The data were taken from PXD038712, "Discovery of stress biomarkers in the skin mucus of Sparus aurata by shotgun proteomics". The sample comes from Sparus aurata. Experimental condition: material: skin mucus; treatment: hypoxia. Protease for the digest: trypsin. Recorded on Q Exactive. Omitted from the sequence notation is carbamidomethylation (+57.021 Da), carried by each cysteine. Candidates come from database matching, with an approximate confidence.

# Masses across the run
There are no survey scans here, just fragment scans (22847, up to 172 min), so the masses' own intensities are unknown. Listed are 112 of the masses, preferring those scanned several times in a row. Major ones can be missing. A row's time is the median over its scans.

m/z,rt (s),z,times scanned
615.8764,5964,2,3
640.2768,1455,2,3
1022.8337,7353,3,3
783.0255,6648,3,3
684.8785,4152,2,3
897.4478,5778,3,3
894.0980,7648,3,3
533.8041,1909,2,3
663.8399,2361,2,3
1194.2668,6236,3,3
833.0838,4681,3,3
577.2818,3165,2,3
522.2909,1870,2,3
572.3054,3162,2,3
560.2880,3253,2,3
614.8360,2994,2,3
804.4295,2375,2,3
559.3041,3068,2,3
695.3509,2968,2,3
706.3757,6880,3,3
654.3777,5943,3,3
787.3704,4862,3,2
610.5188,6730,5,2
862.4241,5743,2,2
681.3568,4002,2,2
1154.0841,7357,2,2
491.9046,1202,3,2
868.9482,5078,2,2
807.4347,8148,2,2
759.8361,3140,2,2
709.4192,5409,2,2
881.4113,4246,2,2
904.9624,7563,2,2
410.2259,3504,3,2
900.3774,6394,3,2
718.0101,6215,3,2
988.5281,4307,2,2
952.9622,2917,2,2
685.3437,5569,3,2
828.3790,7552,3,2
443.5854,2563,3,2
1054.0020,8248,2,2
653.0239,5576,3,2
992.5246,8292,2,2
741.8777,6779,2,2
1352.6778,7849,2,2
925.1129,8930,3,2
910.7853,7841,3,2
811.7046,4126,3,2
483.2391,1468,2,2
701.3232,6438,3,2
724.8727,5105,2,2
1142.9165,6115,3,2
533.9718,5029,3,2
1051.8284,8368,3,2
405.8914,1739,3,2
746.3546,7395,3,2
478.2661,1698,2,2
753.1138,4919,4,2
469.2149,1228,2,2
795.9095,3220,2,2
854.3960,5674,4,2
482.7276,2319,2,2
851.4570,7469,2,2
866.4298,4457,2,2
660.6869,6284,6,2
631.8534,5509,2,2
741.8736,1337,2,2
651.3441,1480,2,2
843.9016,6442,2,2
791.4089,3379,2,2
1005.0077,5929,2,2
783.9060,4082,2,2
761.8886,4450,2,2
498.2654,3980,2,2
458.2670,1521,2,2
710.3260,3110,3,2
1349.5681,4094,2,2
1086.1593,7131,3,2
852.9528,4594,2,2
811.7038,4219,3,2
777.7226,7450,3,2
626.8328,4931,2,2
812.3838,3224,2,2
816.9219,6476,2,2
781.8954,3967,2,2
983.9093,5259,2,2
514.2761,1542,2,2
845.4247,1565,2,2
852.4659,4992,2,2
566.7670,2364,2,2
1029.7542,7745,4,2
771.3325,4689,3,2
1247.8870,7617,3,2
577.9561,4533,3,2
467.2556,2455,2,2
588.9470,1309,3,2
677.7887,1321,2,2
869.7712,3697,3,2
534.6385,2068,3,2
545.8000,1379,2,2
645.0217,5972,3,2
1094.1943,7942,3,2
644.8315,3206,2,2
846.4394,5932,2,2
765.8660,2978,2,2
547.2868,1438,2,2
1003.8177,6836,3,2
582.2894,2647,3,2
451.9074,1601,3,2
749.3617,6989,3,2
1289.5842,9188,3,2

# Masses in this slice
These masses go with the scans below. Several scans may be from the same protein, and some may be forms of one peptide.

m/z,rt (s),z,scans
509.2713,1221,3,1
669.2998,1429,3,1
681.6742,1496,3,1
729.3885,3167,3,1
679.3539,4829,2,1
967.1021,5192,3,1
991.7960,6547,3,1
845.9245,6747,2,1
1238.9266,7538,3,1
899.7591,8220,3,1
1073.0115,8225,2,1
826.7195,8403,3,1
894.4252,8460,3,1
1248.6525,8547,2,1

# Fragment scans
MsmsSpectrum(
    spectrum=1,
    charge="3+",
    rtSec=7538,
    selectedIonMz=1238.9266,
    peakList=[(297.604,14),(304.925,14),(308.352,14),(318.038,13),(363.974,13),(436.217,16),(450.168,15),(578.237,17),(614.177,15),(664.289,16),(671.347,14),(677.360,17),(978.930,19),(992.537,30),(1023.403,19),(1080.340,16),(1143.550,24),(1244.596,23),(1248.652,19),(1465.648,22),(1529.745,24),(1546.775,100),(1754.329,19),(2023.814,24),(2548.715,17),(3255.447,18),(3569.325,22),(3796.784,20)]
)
Leading candidate: QLERDLCEVTGYDNISFQPNSGAQGEYAGLAAIK
Certainty: uncertain
Protein: Glycine cleavage system P protein (GLDC, A0A671UM37), if the peptide is right
Peak assignments: y10 at 992.54; b9 at 1143.55; b10 at 1244.60; y13 at 1248.65; y16-17 at 1529.75; y16 at 1546.78

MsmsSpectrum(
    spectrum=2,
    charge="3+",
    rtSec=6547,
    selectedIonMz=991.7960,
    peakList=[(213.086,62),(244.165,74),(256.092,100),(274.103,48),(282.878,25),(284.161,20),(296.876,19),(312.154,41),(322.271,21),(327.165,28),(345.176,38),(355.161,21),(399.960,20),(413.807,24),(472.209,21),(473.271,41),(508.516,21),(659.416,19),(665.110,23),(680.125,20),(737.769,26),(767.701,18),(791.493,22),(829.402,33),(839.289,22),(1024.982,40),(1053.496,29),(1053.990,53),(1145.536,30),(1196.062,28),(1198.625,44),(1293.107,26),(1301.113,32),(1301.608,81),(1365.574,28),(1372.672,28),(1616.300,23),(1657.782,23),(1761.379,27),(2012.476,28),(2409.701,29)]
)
Leading candidate: ADSVPDVNAGAGFDLGDALEDRAEDTQPK
Certainty: probable
Protein: Cell surface glycoprotein 1-like (si:ch211-39i22.1, A0A671Z454)
Peak assignments: y2 at 244.17; b3-18 at 256.09; b3 at 274.10; internal SVP at 284.16; internal VPD at 312.15; internal TQP at 327.17; b4-18 at 355.16; y4 at 473.27; y15^2+ at 829.40; y22^2+ at 1145.54; y25^2+ at 1301.11; y11 at 1301.61; y12 at 1372.67; y15 at 1657.78

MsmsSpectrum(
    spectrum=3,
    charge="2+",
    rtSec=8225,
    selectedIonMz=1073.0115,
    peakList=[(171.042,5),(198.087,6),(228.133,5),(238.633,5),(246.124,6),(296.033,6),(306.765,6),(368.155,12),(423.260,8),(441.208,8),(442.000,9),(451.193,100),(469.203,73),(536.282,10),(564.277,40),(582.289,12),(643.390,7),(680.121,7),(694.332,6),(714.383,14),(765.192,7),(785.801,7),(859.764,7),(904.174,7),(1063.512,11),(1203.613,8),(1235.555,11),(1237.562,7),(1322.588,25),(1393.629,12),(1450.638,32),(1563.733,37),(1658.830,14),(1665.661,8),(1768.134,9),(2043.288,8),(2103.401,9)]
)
Leading candidate: VN[Ammonia-loss]GNTILGASGDYADYQYLK
Certainty: outside chance
Alternatives: VNGN[Ammonia-loss]TILGASGDYADYQYLK - outside chance
Protein: Proteasome subunit beta type-4 (N3, A0A024CHG3), if the peptide is right
Peak assignments for the first candidate: b4 at 368.16; y3 at 423.26; a5 at 441.21; b5-18 at 451.19; b5 at 469.20; b6-18 at 564.28; b6 at 582.29; y5 at 714.38; y8 at 1063.51; y10 at 1235.56; y11 at 1322.59; y12 at 1393.63; y13 at 1450.64; y14 at 1563.73

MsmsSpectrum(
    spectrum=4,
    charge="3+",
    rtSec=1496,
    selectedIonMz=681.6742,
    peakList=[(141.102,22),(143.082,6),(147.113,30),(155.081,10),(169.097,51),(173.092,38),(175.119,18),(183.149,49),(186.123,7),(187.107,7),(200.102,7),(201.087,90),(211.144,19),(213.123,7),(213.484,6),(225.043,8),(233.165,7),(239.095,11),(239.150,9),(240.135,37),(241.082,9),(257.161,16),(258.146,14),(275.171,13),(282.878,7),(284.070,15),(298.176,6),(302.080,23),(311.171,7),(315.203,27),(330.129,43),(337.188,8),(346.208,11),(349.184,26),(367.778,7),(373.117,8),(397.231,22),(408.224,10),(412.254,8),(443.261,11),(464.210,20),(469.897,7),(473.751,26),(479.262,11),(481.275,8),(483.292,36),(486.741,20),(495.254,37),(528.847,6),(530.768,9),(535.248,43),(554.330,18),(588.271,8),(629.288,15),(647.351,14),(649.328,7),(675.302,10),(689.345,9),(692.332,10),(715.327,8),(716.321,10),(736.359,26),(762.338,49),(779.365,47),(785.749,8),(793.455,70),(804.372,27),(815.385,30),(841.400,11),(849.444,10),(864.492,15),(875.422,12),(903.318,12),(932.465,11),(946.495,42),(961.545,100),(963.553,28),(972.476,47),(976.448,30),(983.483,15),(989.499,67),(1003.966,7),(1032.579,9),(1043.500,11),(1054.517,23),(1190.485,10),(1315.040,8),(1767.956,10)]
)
Leading candidate: VSKQEDGAPAAPISR[Deamidated]ADSSR
Certainty: probable
Protein: Vasodilator-stimulated phosphoprotein (vaspb, A0A671V2Q8)
Peak assignments: b2-18 at 169.10; y1 at 175.12; b2 at 187.11; internal APA at 240.14; b3-17 at 298.18; internal APAA at 311.17; b3 at 315.20; internal PAAP at 337.19; y3 at 349.18; b4 at 443.26; y4 at 464.21; y9-17^2+ at 486.74; y9^2+ at 495.25; y10^2+ at 530.77; y5 at 535.25; y6-17 at 675.30; y6 at 692.33; y15^2+ at 736.36; y7-17 at 762.34; y7 at 779.37; b8 at 815.39; y8-17 at 875.42; y19^2+ at 972.48; b10 at 983.48; y9 at 989.50; y10-17 at 1043.50; b11 at 1054.52

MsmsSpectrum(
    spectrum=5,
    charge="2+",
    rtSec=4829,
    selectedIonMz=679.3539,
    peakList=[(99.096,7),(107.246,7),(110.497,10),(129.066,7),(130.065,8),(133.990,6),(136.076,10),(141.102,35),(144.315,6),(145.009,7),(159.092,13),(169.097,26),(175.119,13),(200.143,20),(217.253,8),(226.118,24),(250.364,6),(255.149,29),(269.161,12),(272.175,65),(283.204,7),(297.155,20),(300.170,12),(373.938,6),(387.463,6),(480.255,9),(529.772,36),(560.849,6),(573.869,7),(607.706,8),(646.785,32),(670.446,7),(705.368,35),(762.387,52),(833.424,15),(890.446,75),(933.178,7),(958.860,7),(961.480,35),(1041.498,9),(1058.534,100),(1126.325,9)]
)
Leading candidate: WLPAGAGPQAFSR
Certainty: secure
Protein: Vasodilator-stimulated phosphoprotein (vaspb, A0A671V2Q8)
Peak assignments: internal AG at 129.07; internal PA-28 at 141.10; immonium W at 159.09; internal PA at 169.10; y1 at 175.12; internal PQ at 226.12; a2 at 272.18; internal PQA at 297.16; b2 at 300.17; y4 at 480.26; y11^2+ at 529.77; y6 at 705.37; y7 at 762.39; y8 at 833.42; y9 at 890.45; y10 at 961.48; y11 at 1058.53

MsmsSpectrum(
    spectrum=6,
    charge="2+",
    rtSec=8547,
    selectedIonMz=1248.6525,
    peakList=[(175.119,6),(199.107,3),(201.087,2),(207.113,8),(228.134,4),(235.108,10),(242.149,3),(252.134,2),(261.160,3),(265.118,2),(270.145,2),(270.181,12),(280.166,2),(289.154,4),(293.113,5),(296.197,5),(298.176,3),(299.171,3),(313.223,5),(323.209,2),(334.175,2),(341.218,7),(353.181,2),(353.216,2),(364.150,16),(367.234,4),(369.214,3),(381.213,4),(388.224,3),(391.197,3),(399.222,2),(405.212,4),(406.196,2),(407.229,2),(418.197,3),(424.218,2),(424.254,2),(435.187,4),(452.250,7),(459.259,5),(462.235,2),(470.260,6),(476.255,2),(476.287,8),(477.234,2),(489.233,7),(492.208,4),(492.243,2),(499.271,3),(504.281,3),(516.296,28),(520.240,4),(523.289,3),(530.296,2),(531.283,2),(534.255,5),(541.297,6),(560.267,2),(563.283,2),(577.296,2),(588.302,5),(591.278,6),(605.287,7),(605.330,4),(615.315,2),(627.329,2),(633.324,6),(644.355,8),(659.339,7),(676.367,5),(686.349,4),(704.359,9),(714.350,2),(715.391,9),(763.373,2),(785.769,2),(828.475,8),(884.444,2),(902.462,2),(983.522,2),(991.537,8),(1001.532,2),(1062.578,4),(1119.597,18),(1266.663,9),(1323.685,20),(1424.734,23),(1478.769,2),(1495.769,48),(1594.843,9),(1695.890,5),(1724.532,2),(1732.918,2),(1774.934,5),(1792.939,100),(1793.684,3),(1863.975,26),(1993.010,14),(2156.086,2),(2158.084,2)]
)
Leading candidate: LGVAYEAPTVATGFGAYLAQPLMR
Certainty: secure
Protein: Proteasome subunit beta type-4 (N3, A0A024CHG3)
Peak assignments: y1 at 175.12; internal PT at 199.11; internal EA at 201.09; internal AY-28 at 207.11; internal GVA at 228.13; internal AY at 235.11; internal APT-18 at 252.13; internal YE-28 at 265.12; internal APT at 270.15; b3 at 270.18; internal PTV-18 at 280.17; internal YE at 293.11; internal PTV at 298.18; a4 at 313.22; b4-18 at 323.21; internal VAY at 334.18; b4 at 341.22; internal AYE at 364.15; internal APTV at 369.21; internal GVAY at 391.20; internal GAYL at 405.21; internal AYEA at 435.19; internal PTVAT at 470.26; a5 at 476.29; y4-17 at 499.27; b5 at 504.28; y4 at 516.30; a6 at 605.33; b6-18 at 615.32; y5-17 at 627.33; b6 at 633.32; y5 at 644.36; a7 at 676.37; b7-18 at 686.35; b7 at 704.36; y6 at 715.39; y7 at 828.48; b9-18 at 884.44; b9 at 902.46; b10-18 at 983.52; y8 at 991.54; b10 at 1001.53; y9 at 1062.58; y10 at 1119.60; y11 at 1266.66; y12 at 1323.69; y13 at 1424.73; y14 at 1495.77; y15 at 1594.84; y16 at 1695.89; y17-18 at 1774.93; y17 at 1792.94; y18 at 1863.98; y19 at 1993.01; y20 at 2156.09

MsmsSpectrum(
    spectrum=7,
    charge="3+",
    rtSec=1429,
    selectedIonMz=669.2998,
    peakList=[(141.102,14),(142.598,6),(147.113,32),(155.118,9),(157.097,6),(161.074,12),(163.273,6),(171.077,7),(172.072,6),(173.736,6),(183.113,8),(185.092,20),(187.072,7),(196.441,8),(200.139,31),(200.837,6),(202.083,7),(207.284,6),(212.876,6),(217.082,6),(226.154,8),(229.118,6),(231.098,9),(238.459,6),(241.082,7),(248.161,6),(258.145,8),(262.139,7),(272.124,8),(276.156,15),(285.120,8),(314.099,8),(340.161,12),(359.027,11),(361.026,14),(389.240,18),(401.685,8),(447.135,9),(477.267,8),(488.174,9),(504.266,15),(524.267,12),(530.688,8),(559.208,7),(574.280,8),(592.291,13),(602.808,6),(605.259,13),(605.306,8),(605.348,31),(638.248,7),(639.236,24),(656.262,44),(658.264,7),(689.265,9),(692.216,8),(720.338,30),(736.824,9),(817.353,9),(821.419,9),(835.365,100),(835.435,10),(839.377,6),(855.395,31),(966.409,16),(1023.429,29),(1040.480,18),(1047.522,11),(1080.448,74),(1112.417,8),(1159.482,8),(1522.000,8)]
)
Leading candidate: AKPAGNSNDAGGMDDTDLEK
Certainty: secure
Protein: Vasodilator-stimulated phosphoprotein (vaspb, A0A671V2Q8)
Peak assignments: y1 at 147.11; internal GN at 172.07; b2-17 at 183.11; internal DA at 187.07; b2 at 200.14; internal NS at 202.08; internal DT at 217.08; internal KP at 226.15; internal DL at 229.12; y2-18 at 258.15; y2 at 276.16; internal PAGN at 340.16; y3 at 389.24; internal DDTD at 447.14; y4 at 504.27; y6 at 720.34; y7-18 at 817.35; y7 at 835.37; b9 at 855.40; y8 at 966.41; y9 at 1023.43; b12 at 1040.48; y10 at 1080.45

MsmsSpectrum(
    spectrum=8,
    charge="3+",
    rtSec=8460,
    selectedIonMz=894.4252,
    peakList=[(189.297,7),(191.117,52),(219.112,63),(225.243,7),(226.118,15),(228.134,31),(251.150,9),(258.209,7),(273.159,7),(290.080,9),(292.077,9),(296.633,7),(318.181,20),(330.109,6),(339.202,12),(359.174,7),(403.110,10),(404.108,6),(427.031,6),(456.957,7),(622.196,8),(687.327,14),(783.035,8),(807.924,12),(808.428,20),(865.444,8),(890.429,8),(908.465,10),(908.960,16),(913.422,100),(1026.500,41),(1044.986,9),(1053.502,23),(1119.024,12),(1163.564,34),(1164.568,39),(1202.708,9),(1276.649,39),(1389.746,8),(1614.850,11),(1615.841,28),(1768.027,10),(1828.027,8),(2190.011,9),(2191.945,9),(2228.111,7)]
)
Leading candidate: AFVQMCESNPQILHLPEMSFFR
Certainty: probable
Protein: ST13 Hsp70 interacting protein (st13, A0A671VZB6)
Peak assignments: a2 at 191.12; b2 at 219.11; internal PQ at 226.12; internal VQ at 228.13; internal LH at 251.15; internal CE at 290.08; internal MC at 292.08; b3 at 318.18; internal PQI at 339.20; internal VQM at 359.17; y5 at 687.33; y13^2+ at 807.92; y13^2+ 13C at 808.43; y15^2+ at 908.47; y15^2+ 13C at 908.96; y7 at 913.42; y8 at 1026.50; y9 at 1163.56; y9 13C at 1164.57; y10 at 1276.65; y13 at 1614.85

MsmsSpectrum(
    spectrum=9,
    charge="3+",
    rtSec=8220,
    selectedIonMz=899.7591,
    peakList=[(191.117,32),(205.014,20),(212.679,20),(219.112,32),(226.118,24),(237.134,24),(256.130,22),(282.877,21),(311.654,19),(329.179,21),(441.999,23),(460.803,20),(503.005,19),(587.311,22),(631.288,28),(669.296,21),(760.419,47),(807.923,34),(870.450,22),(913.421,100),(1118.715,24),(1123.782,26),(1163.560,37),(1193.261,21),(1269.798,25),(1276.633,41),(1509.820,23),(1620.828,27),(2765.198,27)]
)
Relative to scan 8, this peptide measures about 16.00 Da heavier. The peaks in common include scan 8's b2, y7, y9, y10 and y13^2+.
Leading candidate: AFVQM[Oxidation]CESNPQILHLPEMSFFR
Certainty: uncertain
Protein: ST13 Hsp70 interacting protein (st13, A0A671VZB6), if the peptide is right
Peak assignments: a2 at 191.12; b2 at 219.11; y13^2+ at 807.92; y7 at 913.42; y9 at 1163.56; y10 at 1276.63

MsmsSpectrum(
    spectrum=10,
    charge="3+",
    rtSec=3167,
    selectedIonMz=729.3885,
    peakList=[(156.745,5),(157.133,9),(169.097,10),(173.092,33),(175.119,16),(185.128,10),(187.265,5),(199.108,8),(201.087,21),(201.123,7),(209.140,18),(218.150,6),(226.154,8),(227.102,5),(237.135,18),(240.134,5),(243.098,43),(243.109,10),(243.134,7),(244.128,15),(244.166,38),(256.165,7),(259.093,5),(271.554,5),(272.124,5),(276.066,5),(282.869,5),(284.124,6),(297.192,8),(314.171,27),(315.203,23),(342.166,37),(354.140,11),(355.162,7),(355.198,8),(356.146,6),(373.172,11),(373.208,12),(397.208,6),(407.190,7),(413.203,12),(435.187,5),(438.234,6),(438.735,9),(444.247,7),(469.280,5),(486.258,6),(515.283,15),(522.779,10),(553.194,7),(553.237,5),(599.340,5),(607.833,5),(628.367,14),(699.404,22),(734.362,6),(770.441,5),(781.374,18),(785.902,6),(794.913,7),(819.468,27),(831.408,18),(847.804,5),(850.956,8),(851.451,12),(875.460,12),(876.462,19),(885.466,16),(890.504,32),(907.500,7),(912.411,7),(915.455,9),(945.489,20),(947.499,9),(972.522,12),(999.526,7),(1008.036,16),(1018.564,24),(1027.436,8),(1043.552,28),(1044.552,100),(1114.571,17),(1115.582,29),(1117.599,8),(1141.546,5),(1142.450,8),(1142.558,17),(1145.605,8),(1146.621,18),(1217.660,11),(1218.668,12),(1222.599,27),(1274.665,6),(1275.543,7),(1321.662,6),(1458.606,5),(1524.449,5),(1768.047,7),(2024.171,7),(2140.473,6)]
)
Leading candidate: TAAELLQNQAQQAGGSTTLKR
Certainty: secure
Protein: NFKB repressing factor (NKRF, A0A671X553)
Peak assignments: b2 at 173.09; y1 at 175.12; b3 at 244.13; b4-18 at 355.16; b4 at 373.17; b5 at 486.26; b6 at 599.34; y15-17^2+ at 785.90; y8 at 819.47; y16^2+ at 850.96; y16^2+ 13C at 851.45; y9 at 890.50; y17^2+ at 907.50; y10 at 1018.56; y11 at 1146.62; y12 at 1217.66; y12 13C at 1218.67
Likely co-fragmented peptide: KPAPEEEMDDCDAALAAEPK [z=3] - b2 at 226.15; y2 at 244.17; b3 at 297.19; y3 at 373.21; y4 at 444.25; y5 at 515.28; y6 at 628.37; y7 at 699.40; y8 at 770.44; b7 at 781.37; y9 at 885.47; b8 at 912.41; b9 at 1027.44

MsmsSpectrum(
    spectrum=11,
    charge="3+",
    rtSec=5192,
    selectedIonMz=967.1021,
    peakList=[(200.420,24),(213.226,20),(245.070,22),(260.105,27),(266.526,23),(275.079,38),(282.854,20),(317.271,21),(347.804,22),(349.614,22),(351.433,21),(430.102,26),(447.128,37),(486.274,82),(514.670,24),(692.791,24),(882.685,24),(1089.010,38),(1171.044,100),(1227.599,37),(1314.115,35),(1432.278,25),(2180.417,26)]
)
Leading candidate: NCGDIYCNSCSGNELALPSYPRPVR
Certainty: uncertain
Protein: RUN and FYVE domain containing 1 (RUFY1, A0A671U8R6), if the peptide is right
Peak assignments: b2 at 275.08; b4-17 at 430.10; b4 at 447.13; y8^2+ at 486.27; y19^2+ at 1089.01

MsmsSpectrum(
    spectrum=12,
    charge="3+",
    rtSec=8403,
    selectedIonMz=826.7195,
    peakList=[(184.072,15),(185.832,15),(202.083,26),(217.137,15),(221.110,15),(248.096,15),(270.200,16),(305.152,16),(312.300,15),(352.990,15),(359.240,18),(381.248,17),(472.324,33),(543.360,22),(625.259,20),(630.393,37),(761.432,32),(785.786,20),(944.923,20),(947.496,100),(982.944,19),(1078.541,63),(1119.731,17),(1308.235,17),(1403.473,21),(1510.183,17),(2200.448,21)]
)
Leading candidate: NSNSSIGGGGGGGGGGGGLMGEMSAILAR
Certainty: probable
Protein: Vasodilator-stimulated phosphoprotein (vaspb, A0A671V2Q8)
Peak assignments: b2-18 at 184.07; b2 at 202.08; y3 at 359.24; y4 at 472.32; y5 at 543.36; y6 at 630.39; y7 at 761.43; y9 at 947.50; y10 at 1078.54

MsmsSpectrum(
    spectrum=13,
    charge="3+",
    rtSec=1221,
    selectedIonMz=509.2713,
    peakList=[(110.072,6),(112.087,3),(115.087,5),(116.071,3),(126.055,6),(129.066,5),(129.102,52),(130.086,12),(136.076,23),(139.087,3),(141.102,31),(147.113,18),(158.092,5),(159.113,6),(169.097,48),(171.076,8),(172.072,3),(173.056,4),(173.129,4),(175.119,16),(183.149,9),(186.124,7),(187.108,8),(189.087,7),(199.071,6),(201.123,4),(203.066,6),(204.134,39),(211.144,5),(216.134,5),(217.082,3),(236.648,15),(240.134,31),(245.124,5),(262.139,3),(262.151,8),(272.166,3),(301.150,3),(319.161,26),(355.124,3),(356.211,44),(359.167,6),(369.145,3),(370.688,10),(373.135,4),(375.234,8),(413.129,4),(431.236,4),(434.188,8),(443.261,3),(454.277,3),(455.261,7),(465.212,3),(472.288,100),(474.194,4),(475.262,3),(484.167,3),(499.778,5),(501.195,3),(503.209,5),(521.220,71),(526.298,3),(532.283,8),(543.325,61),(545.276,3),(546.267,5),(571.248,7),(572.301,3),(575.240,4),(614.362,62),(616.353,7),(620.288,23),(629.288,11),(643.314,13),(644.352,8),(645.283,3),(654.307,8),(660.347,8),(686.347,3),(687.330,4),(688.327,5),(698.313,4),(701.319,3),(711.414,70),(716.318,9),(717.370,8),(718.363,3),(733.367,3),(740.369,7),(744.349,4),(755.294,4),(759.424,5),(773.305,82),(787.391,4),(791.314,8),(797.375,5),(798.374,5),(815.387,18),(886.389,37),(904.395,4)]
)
Against scan 4, the neutral mass is about 517.21 Da lighter. The peaks in common include scan 4's b2, b4, b8 and y1. Shifted by that mass, divided by the ion's charge: that scan's y7 to 262.15 (y2 here), y9 to 472.29 (y4 here), y9^2+ to 236.65 (y4^2+ here), y10^2+ to 272.17 (y5^2+ here).
Leading candidate: VSKQEDGAPAAPISR
Certainty: secure
Protein: Vasodilator-stimulated phosphoprotein (vaspb, A0A671V2Q8)
Peak assignments: immonium R-17 at 112.09; y1-17 at 158.09; a2 at 159.11; b2-18 at 169.10; y1 at 175.12; b2 at 187.11; y4^2+ at 236.65; internal APA at 240.13; y2-17 at 245.12; y2 at 262.15; y5^2+ at 272.17; internal QED-18 at 355.12; y7^2+ at 356.21; internal QED at 373.14; y3 at 375.23; b4 at 443.26; y4-18 at 454.28; y4-17 at 455.26; y4 at 472.29; y5-17 at 526.30; y5 at 543.33; b5 at 572.30; y6 at 614.36; b6 at 687.33; y7 at 711.41; b7 at 744.35; a8 at 787.39; b8-18 at 797.38; b8 at 815.39

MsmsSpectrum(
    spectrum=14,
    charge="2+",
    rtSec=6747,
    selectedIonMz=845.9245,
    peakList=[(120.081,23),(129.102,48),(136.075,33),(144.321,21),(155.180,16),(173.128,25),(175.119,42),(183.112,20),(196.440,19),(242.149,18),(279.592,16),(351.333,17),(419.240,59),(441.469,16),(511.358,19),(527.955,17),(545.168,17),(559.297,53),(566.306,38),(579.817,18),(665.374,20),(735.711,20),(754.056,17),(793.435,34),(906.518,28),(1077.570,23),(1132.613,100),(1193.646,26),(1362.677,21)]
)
Leading candidate: VTEDNPELQVFPFR
Certainty: secure
Protein: RNA helicase aquarius (AQR, A0A671V0T6)
Peak assignments: immonium F at 120.08; a2 at 173.13; y1 at 175.12; b2-18 at 183.11; internal LQ at 242.15; y3 at 419.24; y4 at 566.31; y5 at 665.37; y6 at 793.44; y7 at 906.52; y9 at 1132.61

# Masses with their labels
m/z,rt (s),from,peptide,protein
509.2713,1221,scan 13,VSKQEDGAPAAPISR,vaspb
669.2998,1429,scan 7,AKPAGNSNDAGGMDDTDLEK,vaspb
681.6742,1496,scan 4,VSKQEDGAPAAPISR[Deamidated]ADSSR,vaspb
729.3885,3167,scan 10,TAAELLQNQAQQAGGSTTLKR,NKRF
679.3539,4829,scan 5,WLPAGAGPQAFSR,vaspb
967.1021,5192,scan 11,NCGDIYCNSCSGNELALPSYPRPVR (uncertain),"RUFY1, if the peptide is right"
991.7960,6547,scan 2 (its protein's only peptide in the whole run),ADSVPDVNAGAGFDLGDALEDRAEDTQPK,si:ch211-39i22.1 (rests on one peptide)
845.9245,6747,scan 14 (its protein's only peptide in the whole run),VTEDNPELQVFPFR,AQR (rests on one peptide)
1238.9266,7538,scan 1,QLERDLCEVTGYDNISFQPNSGAQGEYAGLAAIK (uncertain),"GLDC, if the peptide is right"
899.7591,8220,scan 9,AFVQM[Oxidation]CESNPQILHLPEMSFFR (uncertain),"st13, if the peptide is right"
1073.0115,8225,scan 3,VN[Ammonia-loss]GNTILGASGDYADYQYLK (only a guess),"Proteasome subunit beta type-4 (A0A024CHG3), if the peptide is right"
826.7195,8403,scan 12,NSNSSIGGGGGGGGGGGGLMGEMSAILAR,vaspb
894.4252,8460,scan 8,AFVQMCESNPQILHLPEMSFFR,st13
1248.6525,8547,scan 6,LGVAYEAPTVATGFGAYLAQPLMR,Proteasome subunit beta type-4 (A0A024CHG3)

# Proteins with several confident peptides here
- Scans 4, 5, 7, 12 and 13: 5 peptides of Vasodilator-stimulated phosphoprotein (vaspb, A0A671V2Q8). These scans cover residues 23-35, 265-313 and 374-393 of its 426 residues.